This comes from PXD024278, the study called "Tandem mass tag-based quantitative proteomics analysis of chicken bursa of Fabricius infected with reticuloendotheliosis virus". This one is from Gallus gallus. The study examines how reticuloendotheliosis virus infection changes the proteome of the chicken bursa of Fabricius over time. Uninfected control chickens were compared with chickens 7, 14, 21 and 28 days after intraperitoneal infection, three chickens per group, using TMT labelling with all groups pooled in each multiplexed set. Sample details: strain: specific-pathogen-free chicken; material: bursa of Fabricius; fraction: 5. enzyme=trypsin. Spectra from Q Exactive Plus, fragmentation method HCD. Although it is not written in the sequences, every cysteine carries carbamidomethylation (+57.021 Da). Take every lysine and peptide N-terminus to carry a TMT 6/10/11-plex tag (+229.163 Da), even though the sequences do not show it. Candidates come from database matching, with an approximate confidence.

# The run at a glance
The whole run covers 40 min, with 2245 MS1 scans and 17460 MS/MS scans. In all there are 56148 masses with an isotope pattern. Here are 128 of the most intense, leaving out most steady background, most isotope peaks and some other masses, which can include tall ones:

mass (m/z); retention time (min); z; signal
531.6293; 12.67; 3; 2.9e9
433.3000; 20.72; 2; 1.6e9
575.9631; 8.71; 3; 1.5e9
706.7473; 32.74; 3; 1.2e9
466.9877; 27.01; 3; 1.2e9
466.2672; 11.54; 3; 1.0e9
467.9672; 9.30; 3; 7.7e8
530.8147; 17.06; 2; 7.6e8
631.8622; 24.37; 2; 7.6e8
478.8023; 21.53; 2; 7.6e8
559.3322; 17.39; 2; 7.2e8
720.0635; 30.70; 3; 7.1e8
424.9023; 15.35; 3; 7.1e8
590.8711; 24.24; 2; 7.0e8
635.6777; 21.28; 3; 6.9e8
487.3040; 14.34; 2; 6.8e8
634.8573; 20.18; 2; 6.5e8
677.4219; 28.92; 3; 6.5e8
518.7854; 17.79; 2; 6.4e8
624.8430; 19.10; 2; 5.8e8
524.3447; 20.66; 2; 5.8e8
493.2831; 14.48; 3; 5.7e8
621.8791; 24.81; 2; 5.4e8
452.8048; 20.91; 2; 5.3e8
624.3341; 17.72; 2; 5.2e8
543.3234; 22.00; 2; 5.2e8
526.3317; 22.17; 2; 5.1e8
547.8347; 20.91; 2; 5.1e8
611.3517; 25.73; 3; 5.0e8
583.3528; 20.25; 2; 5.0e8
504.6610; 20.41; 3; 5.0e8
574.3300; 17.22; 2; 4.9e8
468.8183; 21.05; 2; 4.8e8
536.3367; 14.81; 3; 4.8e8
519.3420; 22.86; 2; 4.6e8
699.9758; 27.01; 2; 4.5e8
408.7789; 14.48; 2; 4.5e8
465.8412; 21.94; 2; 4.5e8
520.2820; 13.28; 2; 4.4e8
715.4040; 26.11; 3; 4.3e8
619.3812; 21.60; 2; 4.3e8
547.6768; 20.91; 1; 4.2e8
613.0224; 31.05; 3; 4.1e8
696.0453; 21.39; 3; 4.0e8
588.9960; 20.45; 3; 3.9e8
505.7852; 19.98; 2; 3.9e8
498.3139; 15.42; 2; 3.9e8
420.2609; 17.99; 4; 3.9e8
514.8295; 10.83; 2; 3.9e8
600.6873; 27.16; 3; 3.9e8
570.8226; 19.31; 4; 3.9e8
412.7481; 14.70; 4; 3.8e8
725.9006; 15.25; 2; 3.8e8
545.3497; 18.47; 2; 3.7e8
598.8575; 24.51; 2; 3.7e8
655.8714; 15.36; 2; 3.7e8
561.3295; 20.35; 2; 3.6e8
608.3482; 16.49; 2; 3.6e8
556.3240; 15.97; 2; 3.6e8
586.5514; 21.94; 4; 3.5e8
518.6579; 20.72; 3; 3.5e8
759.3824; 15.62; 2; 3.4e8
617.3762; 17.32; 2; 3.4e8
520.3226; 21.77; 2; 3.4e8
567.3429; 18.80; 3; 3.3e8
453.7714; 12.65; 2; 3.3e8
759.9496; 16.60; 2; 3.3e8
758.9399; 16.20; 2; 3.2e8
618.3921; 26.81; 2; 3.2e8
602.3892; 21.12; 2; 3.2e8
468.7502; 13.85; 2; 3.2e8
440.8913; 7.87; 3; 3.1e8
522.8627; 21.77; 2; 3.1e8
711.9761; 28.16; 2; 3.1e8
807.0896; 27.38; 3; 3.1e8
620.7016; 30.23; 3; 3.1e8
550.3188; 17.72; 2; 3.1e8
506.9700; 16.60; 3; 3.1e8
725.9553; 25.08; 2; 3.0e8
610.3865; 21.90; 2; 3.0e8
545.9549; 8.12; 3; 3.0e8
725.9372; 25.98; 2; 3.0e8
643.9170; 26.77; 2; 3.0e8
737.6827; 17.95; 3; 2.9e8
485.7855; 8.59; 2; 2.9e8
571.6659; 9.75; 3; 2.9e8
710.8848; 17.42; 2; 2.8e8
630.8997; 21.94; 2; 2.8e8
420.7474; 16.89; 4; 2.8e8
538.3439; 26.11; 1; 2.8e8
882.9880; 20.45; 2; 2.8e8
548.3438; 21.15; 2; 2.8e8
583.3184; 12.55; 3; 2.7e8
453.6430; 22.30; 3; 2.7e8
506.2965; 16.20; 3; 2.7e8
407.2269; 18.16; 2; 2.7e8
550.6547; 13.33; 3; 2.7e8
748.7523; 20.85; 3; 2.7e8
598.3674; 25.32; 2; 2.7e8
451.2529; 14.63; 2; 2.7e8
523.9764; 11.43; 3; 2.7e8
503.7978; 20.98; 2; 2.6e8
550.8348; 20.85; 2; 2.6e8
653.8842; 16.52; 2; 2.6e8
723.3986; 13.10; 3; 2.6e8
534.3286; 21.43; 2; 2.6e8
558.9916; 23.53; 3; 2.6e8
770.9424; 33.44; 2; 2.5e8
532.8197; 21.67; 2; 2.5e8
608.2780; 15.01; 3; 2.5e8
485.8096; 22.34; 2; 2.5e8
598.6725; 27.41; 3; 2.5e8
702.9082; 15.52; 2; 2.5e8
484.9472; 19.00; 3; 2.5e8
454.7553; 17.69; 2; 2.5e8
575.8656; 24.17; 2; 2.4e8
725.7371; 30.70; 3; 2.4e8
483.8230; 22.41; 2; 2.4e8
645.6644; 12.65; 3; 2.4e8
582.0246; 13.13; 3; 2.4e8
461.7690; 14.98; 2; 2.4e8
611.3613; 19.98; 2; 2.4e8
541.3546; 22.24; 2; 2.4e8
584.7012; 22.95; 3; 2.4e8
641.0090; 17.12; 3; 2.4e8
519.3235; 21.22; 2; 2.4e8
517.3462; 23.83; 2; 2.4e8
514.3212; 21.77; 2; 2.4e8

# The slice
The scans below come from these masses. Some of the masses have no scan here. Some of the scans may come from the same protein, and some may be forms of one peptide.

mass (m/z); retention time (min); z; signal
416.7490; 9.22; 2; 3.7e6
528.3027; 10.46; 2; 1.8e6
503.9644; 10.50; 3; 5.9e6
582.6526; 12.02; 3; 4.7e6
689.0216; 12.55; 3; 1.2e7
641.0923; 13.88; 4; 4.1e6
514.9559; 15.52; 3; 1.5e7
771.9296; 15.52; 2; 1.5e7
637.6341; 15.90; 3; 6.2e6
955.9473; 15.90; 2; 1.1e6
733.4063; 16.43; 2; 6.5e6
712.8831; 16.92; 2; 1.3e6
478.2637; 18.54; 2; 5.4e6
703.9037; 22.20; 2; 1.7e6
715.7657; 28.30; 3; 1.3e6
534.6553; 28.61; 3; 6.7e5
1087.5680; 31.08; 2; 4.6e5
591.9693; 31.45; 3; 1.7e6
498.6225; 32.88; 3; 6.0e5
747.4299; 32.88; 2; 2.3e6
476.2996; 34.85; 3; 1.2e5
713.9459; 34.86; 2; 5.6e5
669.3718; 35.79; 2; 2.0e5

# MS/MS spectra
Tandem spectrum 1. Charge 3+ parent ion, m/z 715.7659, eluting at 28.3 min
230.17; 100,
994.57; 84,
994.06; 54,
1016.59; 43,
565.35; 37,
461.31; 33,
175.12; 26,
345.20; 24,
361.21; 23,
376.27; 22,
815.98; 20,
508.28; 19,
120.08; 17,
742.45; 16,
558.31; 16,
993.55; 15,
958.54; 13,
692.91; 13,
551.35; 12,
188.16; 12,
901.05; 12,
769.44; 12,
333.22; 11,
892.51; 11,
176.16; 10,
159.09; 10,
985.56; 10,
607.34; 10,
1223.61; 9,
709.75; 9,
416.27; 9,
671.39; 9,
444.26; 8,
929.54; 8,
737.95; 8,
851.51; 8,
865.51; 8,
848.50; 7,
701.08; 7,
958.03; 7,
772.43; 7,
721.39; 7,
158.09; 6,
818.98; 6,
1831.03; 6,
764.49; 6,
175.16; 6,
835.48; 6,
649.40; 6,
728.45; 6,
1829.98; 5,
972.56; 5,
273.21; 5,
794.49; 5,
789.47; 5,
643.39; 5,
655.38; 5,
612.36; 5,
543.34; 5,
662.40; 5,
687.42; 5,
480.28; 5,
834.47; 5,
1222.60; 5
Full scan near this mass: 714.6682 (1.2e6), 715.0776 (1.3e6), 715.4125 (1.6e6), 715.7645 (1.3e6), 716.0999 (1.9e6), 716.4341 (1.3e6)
Possible sequences:
- DVNITKPASVFVQLR, 0.99
Labelled peaks:
175.12,y1 +R
662.40,y5
848.50,y7 +SV
1016.59,y9 +PA
687.42,y10²⁺ +K
737.95,y11²⁺ +T
794.49,y12²⁺ +I
851.51,y13²⁺ +N
901.05,y14²⁺ +V
345.20,b1 +D
444.26,b2 +V
558.31,b3 +N
671.39,b4 +I
772.43,b5 +T
565.35,b6²⁺ +K
649.40,b8²⁺ +PA
692.91,b9²⁺ +S
742.45,b10²⁺ +V
815.98,b11²⁺ +F
865.51,b12²⁺ +V
929.54,b13²⁺ +Q
158.09,y1-NH3
643.39,a4
120.08,imm(F)
230.17,tag ion

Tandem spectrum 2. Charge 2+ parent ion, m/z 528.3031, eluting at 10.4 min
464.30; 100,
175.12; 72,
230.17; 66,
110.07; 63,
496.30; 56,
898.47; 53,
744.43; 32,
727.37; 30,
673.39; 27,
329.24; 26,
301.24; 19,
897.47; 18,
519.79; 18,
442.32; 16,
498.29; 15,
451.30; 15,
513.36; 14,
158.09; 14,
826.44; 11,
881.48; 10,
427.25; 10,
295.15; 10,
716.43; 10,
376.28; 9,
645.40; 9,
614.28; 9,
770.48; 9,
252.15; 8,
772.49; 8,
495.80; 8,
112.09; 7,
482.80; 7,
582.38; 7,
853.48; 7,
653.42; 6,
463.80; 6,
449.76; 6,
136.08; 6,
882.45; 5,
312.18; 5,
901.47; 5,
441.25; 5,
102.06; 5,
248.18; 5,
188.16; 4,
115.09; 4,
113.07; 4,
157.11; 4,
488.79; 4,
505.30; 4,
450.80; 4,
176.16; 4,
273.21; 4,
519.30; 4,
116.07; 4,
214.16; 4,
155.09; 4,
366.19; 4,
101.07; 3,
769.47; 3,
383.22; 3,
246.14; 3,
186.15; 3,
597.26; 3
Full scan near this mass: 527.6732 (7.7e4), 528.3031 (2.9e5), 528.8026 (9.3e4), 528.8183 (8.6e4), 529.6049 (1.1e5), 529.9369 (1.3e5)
Possible sequences:
- VLACAHR, 0.99
Labelled peaks:
175.12,y1 +R
312.18,y2 +H
383.22,y3 +A
614.28,y5 +AC
727.37,y6 +L
329.24,b1 +V
442.32,b2 +L
513.36,b3 +A
673.39,b4 +C
744.43,b5 +A
881.48,b6 +H
441.25,b6²⁺
157.11,y1-H2O
158.09,y1-NH3
295.15,y2-NH3
366.19,y3-NH3
597.26,y5-NH3
301.24,a1
645.40,a4
716.43,a5
519.30,parent-H2O²⁺
519.79,parent-NH3²⁺
110.07,imm(H)
112.09,imm(R-NH3)
230.17,tag ion

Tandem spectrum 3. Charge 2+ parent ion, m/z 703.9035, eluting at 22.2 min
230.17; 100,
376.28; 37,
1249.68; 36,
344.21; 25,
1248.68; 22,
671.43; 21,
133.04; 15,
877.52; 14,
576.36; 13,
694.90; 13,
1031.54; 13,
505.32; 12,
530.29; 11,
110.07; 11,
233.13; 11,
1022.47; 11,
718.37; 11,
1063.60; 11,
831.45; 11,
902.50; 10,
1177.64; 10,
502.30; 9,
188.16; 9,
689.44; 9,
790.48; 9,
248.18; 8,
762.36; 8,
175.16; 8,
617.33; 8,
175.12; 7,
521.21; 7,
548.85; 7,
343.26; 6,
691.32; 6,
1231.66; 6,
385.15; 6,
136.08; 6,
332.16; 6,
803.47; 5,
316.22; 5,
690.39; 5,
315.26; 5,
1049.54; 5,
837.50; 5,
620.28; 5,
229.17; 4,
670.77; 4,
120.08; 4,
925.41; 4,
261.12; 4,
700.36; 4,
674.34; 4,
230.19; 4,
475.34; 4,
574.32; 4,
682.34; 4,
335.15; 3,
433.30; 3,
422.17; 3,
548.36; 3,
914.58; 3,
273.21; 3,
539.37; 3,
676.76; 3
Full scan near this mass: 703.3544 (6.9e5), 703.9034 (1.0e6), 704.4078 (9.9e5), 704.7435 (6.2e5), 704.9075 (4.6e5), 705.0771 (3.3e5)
Possible sequences:
- NWSTLAEK, 0.99
Labelled peaks:
376.28,y1 +K
505.32,y2 +E
576.36,y3 +A
689.44,y4 +L
790.48,y5 +T
877.52,y6 +S
1063.60,y7 +W
344.21,b1 +N
530.29,b2 +W
617.33,b3 +S
718.37,b4 +T
831.45,b5 +L
902.50,b6 +A
1031.54,b7 +E
671.43,y4-H2O
700.36,b4-H2O
316.22,a1
502.30,a2
803.47,a5
694.90,parent-H2O²⁺
230.17,tag ion

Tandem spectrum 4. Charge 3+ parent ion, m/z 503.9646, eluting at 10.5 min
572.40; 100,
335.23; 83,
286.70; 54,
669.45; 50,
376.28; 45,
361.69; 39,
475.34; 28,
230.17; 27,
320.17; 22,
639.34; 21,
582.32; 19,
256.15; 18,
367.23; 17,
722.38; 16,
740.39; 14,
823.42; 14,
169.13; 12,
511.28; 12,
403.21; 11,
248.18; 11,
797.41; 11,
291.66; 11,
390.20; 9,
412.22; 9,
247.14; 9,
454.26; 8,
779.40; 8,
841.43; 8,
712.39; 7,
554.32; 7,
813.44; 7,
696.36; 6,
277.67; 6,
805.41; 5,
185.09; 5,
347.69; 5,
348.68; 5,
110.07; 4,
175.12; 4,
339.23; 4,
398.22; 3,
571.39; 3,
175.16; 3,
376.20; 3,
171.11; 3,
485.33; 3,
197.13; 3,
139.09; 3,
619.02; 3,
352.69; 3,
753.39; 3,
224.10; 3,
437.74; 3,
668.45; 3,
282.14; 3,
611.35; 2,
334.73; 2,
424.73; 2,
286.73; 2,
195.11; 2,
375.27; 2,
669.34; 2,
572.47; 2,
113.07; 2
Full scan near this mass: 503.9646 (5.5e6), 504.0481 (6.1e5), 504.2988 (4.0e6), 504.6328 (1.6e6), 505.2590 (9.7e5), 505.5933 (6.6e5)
Possible sequences:
- HSGAGTTPPVK, 0.99
Labelled peaks:
376.28,y1 +K
475.34,y2 +V
572.40,y3 +P
286.70,y3²⁺
669.45,y4 +P
335.23,y4²⁺
367.23,b1 +H
454.26,b2 +S
511.28,b3 +G
256.15,b3²⁺
582.32,b4 +A
291.66,b4²⁺
639.34,b5 +G
320.17,b5²⁺
740.39,b6 +T
841.43,b7 +T
247.14,b3-H2O²⁺
722.38,b6-H2O
361.69,b6-H2O²⁺
823.42,b7-H2O
412.22,b7-H2O²⁺
339.23,a1
611.35,a5
712.39,a6
813.44,a7
169.13,int PV-CO
195.11,int PP
197.13,int PV
110.07,imm(H)
230.17,tag ion

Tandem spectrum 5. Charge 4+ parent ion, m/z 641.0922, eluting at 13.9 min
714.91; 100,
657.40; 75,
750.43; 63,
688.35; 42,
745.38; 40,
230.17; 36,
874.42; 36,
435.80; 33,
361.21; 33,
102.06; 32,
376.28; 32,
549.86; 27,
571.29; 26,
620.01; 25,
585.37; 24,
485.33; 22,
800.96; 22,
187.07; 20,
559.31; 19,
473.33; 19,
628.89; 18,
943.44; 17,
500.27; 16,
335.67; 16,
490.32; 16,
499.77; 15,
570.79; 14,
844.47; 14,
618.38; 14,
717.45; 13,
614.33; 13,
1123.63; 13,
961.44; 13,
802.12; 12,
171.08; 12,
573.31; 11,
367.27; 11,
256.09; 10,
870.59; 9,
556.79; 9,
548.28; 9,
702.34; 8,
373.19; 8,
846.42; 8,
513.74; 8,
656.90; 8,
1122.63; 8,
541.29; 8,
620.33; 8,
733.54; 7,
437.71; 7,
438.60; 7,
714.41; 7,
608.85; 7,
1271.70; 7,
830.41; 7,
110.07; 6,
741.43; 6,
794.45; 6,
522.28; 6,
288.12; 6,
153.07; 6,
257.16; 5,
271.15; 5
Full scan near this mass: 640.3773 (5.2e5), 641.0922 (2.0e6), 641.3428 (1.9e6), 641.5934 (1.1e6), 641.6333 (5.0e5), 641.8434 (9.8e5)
Possible sequences:
- MPTEGESTADGSAEVHKK, 0.99
Labelled peaks:
376.28,y1 +K
733.54,y2 +K
367.27,y2²⁺
870.59,y3 +H
435.80,y3²⁺
485.33,y4²⁺ +V
549.86,y5²⁺ +E
585.37,y6²⁺ +A
628.89,y7²⁺ +S
657.40,y8²⁺ +G
438.60,y8³⁺
714.91,y9²⁺ +D
750.43,y10²⁺ +A
800.96,y11²⁺ +T
844.47,y12²⁺ +S
361.21,b1 +M
559.31,b3 +PT
688.35,b4 +E
745.38,b5 +G
874.42,b6 +E
961.44,b7 +S
741.43,y10-H2O²⁺
943.44,b7-H2O
846.42,a6
187.07,int EG
288.12,int TEG
102.06,imm(E)
110.07,imm(H)
230.17,tag ion

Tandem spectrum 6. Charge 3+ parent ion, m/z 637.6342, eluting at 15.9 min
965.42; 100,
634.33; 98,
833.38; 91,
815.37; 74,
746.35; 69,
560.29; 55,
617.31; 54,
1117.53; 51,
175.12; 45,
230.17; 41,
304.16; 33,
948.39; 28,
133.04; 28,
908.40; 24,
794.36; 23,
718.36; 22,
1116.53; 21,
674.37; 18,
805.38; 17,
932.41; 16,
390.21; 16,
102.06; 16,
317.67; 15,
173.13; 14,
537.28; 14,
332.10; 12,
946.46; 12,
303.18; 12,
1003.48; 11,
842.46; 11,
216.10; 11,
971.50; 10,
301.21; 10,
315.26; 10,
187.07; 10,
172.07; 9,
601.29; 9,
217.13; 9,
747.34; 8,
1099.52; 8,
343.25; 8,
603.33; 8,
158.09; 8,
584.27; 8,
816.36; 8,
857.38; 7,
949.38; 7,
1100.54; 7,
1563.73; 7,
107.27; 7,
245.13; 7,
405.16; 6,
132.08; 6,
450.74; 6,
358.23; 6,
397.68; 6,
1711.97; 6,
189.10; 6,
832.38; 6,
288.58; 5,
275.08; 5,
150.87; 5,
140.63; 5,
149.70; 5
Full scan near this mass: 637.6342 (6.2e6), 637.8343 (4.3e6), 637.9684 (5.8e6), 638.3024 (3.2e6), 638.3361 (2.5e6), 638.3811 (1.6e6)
Possible sequences:
- AGSDGESIGNCPFSQR, 0.99
Labelled peaks:
175.12,y1 +R
303.18,y2 +Q
390.21,y3 +S
537.28,y4 +F
634.33,y5 +P
317.67,y5²⁺
794.36,y6 +C
397.68,y6²⁺
908.40,y7 +N
965.42,y8 +G
301.21,b1 +A
358.23,b2 +G
560.29,b4 +SD
617.31,b5 +G
746.35,b6 +E
833.38,b7 +S
946.46,b8 +I
1003.48,b9 +G
1117.53,b10 +N
158.09,y1-NH3
948.39,y8-NH3
815.37,b7-H2O
1099.52,b10-H2O
718.36,a6
805.38,a7
172.07,int GN
187.07,int GE
216.10,int SQ
217.13,int PF-CO
245.13,int PF
275.08,int NC
332.10,int GNC
405.16,int CPF
102.06,imm(E)
133.04,imm(C(cam))
230.17,tag ion

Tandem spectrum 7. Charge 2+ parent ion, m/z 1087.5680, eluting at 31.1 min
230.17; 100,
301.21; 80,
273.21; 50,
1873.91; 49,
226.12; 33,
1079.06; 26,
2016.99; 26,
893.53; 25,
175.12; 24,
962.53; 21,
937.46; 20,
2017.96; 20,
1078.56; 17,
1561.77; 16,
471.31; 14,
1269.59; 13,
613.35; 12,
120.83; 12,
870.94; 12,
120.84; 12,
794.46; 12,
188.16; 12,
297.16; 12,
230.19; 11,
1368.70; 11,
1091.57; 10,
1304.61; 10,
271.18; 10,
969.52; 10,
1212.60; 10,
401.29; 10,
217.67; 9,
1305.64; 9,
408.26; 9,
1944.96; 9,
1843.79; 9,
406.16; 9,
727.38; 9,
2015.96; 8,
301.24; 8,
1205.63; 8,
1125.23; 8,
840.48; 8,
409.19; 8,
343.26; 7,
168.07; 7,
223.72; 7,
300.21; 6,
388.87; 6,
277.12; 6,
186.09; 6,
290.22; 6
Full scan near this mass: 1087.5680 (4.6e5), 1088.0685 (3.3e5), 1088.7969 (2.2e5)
Possible sequences:
- APSQGGLENEGVFEELLR, 0.99
Labelled peaks:
175.12,y1 +R
401.29,y3 +LL
962.53,y8
1091.57,y9 +E
1205.63,y10 +N
1561.77,y14
1873.91,y17 +PSQ
937.46,y17²⁺
301.21,b1 +A
613.35,b4 +PSQ
727.38,b6 +GG
840.48,b7 +L
969.52,b8 +E
1212.60,b10 +NE
1368.70,b12 +GV
271.18,y2-NH3
273.21,a1
1078.56,parent-H2O²⁺
1079.06,parent-NH3²⁺
186.09,int QG
277.12,int FE
406.16,int FEE
230.17,tag ion

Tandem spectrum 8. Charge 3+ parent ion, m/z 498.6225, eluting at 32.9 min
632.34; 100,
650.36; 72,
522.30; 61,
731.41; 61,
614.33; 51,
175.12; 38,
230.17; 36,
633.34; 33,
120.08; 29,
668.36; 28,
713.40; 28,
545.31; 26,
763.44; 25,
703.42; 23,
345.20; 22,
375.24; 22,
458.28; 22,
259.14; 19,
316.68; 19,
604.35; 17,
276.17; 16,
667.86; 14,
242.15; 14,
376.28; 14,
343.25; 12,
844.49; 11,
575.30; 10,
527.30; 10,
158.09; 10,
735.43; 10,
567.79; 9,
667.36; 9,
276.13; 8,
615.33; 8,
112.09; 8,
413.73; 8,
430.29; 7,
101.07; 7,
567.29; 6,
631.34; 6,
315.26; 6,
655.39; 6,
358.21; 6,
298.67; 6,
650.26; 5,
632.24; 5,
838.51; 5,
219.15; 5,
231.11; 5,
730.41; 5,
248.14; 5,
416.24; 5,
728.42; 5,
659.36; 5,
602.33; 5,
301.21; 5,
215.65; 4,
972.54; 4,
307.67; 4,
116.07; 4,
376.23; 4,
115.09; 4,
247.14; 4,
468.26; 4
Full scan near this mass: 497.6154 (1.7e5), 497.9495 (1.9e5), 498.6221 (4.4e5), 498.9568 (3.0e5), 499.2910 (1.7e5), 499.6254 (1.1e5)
Possible sequences:
- DISSVIQFVTR, 0.99
Labelled peaks:
175.12,y1 +R
276.17,y2 +T
375.24,y3 +V
522.30,y4 +F
650.36,y5 +Q
763.44,y6 +I
345.20,b1 +D
458.28,b2 +I
545.31,b3 +S
632.34,b4 +S
731.41,b5 +V
844.49,b6 +I
158.09,y1-NH3
259.14,y2-NH3
358.21,y3-NH3
633.34,y5-NH3
316.68,y5-H2O²⁺
527.30,b3-H2O
614.33,b4-H2O
713.40,b5-H2O
430.29,a2
703.42,a5
219.15,int FV-CO
242.15,int IQ
247.14,int FV
248.14,int QF-CO
276.13,int QF
101.07,imm(Q)
112.09,imm(R-NH3)
120.08,imm(F)
230.17,tag ion

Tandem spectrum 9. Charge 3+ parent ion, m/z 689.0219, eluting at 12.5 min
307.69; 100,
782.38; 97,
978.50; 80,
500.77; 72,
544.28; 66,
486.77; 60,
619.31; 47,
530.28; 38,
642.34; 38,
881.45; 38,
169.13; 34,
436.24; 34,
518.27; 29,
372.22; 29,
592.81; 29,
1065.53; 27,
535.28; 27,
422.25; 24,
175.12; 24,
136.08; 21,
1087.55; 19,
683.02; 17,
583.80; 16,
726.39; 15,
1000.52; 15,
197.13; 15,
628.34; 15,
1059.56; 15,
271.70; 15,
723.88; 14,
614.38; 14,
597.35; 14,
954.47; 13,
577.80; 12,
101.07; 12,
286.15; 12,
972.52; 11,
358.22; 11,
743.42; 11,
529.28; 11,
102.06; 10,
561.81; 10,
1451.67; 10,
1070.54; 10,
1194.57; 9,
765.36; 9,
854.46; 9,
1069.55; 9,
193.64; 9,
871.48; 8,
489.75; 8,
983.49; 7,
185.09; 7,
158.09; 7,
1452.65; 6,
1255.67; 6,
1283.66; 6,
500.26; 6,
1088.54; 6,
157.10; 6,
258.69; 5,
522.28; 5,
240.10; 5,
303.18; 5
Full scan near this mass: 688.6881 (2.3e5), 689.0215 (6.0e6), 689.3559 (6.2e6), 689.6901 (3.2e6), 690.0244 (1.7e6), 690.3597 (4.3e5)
Possible sequences:
- RLDEQESPVYTSQQR, 0.99
Labelled peaks:
175.12,y1 +R
303.18,y2 +Q
518.27,y4 +SQ
619.31,y5 +T
782.38,y6 +Y
881.45,y7 +V
978.50,y8 +P
489.75,y8²⁺
1065.53,y9 +S
1194.57,y10 +E
1451.67,y12 +EQ
193.64,b1²⁺ +R
614.38,b3 +LD
307.69,b3²⁺
743.42,b4 +E
372.22,b4²⁺
871.48,b5 +Q
436.24,b5²⁺
1000.52,b6 +E
500.77,b6²⁺
1087.55,b7 +S
544.28,b7²⁺
592.81,b8²⁺ +P
642.34,b9²⁺ +V
723.88,b10²⁺ +Y
158.09,y1-NH3
286.15,y2-NH3
597.35,b3-NH3
726.39,b4-NH3
854.46,b5-NH3
983.49,b6-NH3
1069.55,b7-H2O
535.28,b7-H2O²⁺
583.80,b8-H2O²⁺
972.52,a6
1059.56,a7
683.02,parent-H2O³⁺
157.10,int SP-CO
169.13,int PV-CO
185.09,int SP
197.13,int PV
101.07,imm(Q)
102.06,imm(E)
136.08,imm(Y)

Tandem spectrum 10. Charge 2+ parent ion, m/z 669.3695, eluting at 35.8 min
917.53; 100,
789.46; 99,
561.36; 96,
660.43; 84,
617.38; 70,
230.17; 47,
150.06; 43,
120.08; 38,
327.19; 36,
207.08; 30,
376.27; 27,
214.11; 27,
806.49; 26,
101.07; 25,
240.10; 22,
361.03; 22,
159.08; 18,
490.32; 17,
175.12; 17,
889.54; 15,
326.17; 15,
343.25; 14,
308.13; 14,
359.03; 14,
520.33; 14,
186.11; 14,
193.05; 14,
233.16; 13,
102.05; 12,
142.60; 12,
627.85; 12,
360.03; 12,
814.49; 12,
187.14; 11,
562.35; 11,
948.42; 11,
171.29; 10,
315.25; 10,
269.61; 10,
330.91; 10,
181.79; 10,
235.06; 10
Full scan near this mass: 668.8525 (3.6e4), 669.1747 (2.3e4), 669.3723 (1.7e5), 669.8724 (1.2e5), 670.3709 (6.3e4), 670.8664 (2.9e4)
Possible sequences:
- LFAVEQITGM, 0.99
Labelled peaks:
150.06,y1 +M
207.08,y2 +G
308.13,y3 +T
343.25,b1 +L
490.32,b2 +F
561.36,b3 +A
660.43,b4 +V
789.46,b5 +E
917.53,b6 +Q
889.54,a6
159.08,int TG
101.07,imm(Q)
102.05,imm(E)
120.08,imm(F)
230.17,tag ion

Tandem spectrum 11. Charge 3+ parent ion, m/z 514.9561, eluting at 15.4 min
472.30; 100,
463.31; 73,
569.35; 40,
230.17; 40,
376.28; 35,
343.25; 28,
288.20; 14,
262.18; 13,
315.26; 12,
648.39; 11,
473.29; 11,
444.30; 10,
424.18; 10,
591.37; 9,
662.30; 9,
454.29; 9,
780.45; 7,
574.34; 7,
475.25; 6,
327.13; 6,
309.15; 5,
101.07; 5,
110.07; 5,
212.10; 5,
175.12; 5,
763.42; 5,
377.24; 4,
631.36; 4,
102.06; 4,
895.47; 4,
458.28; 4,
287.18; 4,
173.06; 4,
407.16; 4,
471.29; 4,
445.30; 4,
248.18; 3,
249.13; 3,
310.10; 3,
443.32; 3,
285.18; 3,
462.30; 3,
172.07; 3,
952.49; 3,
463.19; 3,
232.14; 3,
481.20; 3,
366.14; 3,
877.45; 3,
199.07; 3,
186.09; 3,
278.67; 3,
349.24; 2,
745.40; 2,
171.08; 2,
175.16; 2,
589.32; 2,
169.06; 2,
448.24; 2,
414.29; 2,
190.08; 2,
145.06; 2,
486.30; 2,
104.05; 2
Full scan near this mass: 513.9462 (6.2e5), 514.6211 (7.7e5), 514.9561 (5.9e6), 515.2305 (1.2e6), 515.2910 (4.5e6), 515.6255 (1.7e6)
Possible sequences:
- IEPPNDGQSK, 0.99
Labelled peaks:
376.28,y1 +K
463.31,y2 +S
591.37,y3 +Q
648.39,y4 +G
763.42,y5 +D
343.25,b1 +I
472.30,b2 +E
569.35,b3 +P
780.45,b5 +PN
895.47,b6 +D
952.49,b7 +G
445.30,y2-H2O
574.34,y3-NH3
287.18,y3-H2O²⁺
631.36,y4-NH3
745.40,y5-H2O
454.29,b2-H2O
315.26,a1
444.30,a2
145.06,int DG-CO
173.06,int DG
186.09,int GQ
212.10,int PN
309.15,int PPN
327.13,int PND
424.18,int PPND
481.20,int PPNDG
101.07,imm(Q)
102.06,imm(E)
230.17,tag ion

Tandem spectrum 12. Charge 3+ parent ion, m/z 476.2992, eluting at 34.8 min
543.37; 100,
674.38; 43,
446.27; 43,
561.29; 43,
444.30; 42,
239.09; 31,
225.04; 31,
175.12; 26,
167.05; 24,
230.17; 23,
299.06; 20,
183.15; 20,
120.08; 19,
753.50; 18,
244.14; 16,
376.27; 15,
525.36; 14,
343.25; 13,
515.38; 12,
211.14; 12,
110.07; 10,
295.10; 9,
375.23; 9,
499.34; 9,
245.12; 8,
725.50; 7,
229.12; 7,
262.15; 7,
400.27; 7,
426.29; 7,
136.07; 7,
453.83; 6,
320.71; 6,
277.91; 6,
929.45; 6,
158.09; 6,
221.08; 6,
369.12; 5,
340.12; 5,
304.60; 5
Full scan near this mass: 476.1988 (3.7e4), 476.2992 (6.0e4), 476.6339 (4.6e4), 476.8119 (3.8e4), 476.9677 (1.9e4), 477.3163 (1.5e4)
Possible sequences:
- LTVPILDALSR, 0.99
Labelled peaks:
175.12,y1 +R
262.15,y2 +S
375.23,y3 +L
446.27,y4 +A
561.29,y5 +D
674.38,y6 +L
343.25,b1 +L
444.30,b2 +T
543.37,b3 +V
753.50,b5 +PI
158.09,y1-NH3
244.14,y2-H2O
245.12,y2-NH3
426.29,b2-H2O
525.36,b3-H2O
515.38,a3
183.15,int PI-CO
211.14,int PI
229.12,int LD
230.17,tag ion

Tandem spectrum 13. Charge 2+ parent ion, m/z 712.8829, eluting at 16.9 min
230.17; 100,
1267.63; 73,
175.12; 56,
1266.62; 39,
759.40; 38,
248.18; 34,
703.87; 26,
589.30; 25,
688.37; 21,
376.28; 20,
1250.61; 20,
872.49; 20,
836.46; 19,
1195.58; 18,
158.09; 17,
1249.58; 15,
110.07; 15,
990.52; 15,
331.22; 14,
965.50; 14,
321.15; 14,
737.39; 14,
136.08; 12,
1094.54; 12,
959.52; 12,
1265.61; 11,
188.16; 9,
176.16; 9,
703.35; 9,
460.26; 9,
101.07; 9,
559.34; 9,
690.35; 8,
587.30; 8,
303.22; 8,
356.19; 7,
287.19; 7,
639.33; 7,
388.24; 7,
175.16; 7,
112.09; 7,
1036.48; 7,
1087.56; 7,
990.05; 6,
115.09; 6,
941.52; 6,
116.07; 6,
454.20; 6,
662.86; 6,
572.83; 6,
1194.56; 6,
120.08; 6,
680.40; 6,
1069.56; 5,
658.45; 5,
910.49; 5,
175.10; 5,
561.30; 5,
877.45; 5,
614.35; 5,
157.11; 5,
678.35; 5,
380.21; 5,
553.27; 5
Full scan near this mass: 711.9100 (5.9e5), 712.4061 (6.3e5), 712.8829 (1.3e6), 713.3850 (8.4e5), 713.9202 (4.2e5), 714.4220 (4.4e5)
Possible sequences:
- TEEVALSQYR, 0.99
Labelled peaks:
175.12,y1 +R
553.27,y4 +SQY
737.39,y6 +AL
836.46,y7 +V
965.50,y8 +E
1094.54,y9 +E
331.22,b1 +T
460.26,b2 +E
589.30,b3 +E
688.37,b4 +V
759.40,b5 +A
872.49,b6 +L
959.52,b7 +S
157.11,y1-H2O
158.09,y1-NH3
321.15,y2-NH3
941.52,b7-H2O
1069.56,b8-H2O
303.22,a1
561.30,a3
703.87,parent-H2O²⁺
101.07,imm(Q)
112.09,imm(R-NH3)
136.08,imm(Y)
230.17,tag ion

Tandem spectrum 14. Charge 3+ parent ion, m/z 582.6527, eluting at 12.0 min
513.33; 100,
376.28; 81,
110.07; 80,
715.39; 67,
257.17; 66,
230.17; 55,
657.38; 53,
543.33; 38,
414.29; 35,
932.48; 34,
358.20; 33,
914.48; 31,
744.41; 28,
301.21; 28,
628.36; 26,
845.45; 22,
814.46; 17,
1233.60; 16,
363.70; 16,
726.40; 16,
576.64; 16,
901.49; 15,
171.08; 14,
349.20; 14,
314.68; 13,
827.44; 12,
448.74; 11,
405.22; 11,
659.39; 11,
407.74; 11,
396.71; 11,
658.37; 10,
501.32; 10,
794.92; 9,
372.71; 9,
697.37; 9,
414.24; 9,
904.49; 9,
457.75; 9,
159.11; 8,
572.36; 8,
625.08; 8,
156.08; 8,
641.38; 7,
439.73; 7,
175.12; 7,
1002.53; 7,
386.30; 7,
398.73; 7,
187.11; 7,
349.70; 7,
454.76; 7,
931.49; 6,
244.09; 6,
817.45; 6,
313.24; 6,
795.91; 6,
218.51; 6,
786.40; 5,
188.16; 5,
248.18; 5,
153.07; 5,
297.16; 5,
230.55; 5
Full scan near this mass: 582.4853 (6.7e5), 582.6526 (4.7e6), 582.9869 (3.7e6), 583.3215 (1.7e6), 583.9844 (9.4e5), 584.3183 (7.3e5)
Possible sequences:
- AIENSTSVSDHK, 0.99
Labelled peaks:
376.28,y1 +K
513.33,y2 +H
257.17,y2²⁺
628.36,y3 +D
314.68,y3²⁺
715.39,y4 +S
358.20,y4²⁺
814.46,y5 +V
407.74,y5²⁺
901.49,y6 +S
1002.53,y7 +T
301.21,b1 +A
414.29,b2 +I
543.33,b3 +E
657.38,b4 +N
744.41,b5 +S
845.45,b6 +T
932.48,b7 +S
1233.60,b10 +VSD
697.37,y4-H2O
349.20,y4-H2O²⁺
398.73,y5-H2O²⁺
726.40,b5-H2O
827.44,b6-H2O
914.48,b7-H2O
386.30,a2
904.49,a7
576.64,parent-H2O³⁺
159.11,int SV-CO
187.11,int SV
244.09,int EN
110.07,imm(H)
230.17,tag ion

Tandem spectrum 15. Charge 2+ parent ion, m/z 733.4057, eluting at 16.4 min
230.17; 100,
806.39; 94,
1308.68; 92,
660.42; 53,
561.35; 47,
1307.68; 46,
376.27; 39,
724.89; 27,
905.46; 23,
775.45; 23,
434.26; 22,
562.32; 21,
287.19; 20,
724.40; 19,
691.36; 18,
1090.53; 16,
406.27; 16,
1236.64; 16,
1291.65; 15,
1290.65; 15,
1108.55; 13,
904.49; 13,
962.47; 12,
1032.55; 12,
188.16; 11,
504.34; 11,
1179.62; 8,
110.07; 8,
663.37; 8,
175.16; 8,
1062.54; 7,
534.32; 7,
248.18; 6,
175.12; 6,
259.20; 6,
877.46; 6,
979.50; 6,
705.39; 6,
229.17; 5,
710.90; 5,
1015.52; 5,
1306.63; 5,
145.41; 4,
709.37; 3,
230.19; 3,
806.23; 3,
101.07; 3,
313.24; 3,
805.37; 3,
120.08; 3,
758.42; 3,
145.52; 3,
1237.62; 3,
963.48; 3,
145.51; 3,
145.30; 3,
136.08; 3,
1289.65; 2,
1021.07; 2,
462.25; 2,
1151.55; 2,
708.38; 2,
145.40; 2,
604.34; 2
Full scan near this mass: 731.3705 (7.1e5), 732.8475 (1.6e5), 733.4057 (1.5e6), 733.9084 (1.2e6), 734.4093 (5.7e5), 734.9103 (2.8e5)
Possible sequences:
- GFQEDVGQK, 0.99
Labelled peaks:
376.27,y1 +K
504.34,y2 +Q
561.35,y3 +G
660.42,y4 +V
775.45,y5 +D
904.49,y6 +E
1032.55,y7 +Q
1179.62,y8 +F
287.19,b1 +G
434.26,b2 +F
562.32,b3 +Q
691.36,b4 +E
806.39,b5 +D
905.46,b6 +V
962.47,b7 +G
1090.53,b8 +Q
758.42,y5-NH3
1015.52,y7-NH3
259.20,a1
406.27,a2
534.32,a3
663.37,a4
877.46,a6
1062.54,a8
724.40,parent-H2O²⁺
724.89,parent-NH3²⁺
101.07,imm(Q)
120.08,imm(F)
230.17,tag ion

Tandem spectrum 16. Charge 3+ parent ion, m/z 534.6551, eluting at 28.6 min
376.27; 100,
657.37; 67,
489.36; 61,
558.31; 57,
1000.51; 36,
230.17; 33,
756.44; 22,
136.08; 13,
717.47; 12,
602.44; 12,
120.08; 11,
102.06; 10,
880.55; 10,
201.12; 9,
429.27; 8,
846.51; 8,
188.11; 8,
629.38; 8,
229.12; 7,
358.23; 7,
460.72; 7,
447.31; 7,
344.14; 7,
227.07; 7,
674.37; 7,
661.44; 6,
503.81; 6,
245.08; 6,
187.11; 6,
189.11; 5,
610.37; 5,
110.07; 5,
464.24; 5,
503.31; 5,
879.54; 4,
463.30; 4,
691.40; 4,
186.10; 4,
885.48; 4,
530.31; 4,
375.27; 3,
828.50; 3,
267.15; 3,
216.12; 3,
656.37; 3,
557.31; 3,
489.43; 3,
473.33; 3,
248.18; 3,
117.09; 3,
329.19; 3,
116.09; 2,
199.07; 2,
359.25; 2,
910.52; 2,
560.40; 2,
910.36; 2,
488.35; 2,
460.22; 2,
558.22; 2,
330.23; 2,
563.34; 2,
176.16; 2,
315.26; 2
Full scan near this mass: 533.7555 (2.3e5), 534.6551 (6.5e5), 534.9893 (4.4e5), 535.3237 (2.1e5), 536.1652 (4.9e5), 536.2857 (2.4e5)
Possible sequences:
- QAEVVEDLLK, 0.99
Labelled peaks:
376.27,y1 +K
489.36,y2 +L
602.44,y3 +L
717.47,y4 +D
846.51,y5 +E
358.23,b1 +Q
429.27,b2 +A
558.31,b3 +E
657.37,b4 +V
756.44,b5 +V
885.48,b6 +E
1000.51,b7 +D
359.25,y1-NH3
828.50,y5-H2O
330.23,a1
530.31,a3
629.38,a4
201.12,int EV-CO
227.07,int ED-H2O
229.12,int EV
245.08,int ED
344.14,int VED
102.06,imm(E)
230.17,tag ion

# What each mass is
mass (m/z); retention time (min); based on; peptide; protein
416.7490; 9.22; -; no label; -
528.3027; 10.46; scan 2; VLACAHR; ITGA9
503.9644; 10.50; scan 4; HSGAGTTPPVK; SIN3A
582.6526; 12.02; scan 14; AIENSTSVSDHK; FANCD2
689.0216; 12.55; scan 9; RLDEQESPVYTSQQR; SIN3A
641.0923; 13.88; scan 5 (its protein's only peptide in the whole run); MPTEGESTADGSAEVHKK; TCOF1 (rests on one peptide)
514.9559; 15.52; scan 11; IEPPNDGQSK; HSPA4L
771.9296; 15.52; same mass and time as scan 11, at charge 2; IEPPNDGQSK; HSPA4L
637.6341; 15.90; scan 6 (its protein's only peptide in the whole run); AGSDGESIGNCPFSQR; CLIC4 (rests on one peptide)
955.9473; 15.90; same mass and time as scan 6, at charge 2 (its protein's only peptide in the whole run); AGSDGESIGNCPFSQR; CLIC4 (rests on one peptide)
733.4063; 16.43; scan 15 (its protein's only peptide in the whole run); GFQEDVGQK; ST6GAL1 (rests on one peptide)
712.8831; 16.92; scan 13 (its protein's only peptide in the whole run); TEEVALSQYR; VIPAS39 (rests on one peptide)
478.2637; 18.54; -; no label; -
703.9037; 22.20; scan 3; NWSTLAEK; NFKB1
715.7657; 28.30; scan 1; DVNITKPASVFVQLR; NFKB1
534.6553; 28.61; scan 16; QAEVVEDLLK; NFKB1
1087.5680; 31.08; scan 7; APSQGGLENEGVFEELLR; FANCD2
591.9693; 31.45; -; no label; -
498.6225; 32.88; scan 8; DISSVIQFVTR; ITGA9
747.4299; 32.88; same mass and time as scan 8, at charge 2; DISSVIQFVTR; ITGA9
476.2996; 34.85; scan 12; LTVPILDALSR; FANCD2
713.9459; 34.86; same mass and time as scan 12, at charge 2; LTVPILDALSR; FANCD2
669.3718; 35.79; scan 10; LFAVEQITGM; HSPA4L

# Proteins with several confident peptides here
- Scans 1, 3 and 16: 3 peptides of Nuclear factor NF-kappa-B p105 subunit (NFKB1, Q04861). These scans cover residues 325-339, 592-601 and 830-837 of its 983 residues.
- Scans 2 and 8: 2 peptides of Integrin alpha-9 (ITGA9, A0A8V0Z2J6). These scans cover residues 133-139 and 928-938 of its 1033 residues.
- Scans 4 and 9: 2 peptides of Paired amphipathic helix protein Sin3a (SIN3A, E1BX21). These scans cover residues 4-18 and 430-440 of its 1274 residues.
- Scans 7, 12 and 14: 3 peptides of Fanconi anemia group D2 protein (FANCD2, Q68Y81). These scans cover residues 38-55, 244-254 and 370-381 of its 1439 residues.
- Scans 10 and 11: 2 peptides of Heat shock 70 kDa protein 4L (HSPA4L, F1NC26). These scans cover residues 111-120 and 796-805 of its 843 residues.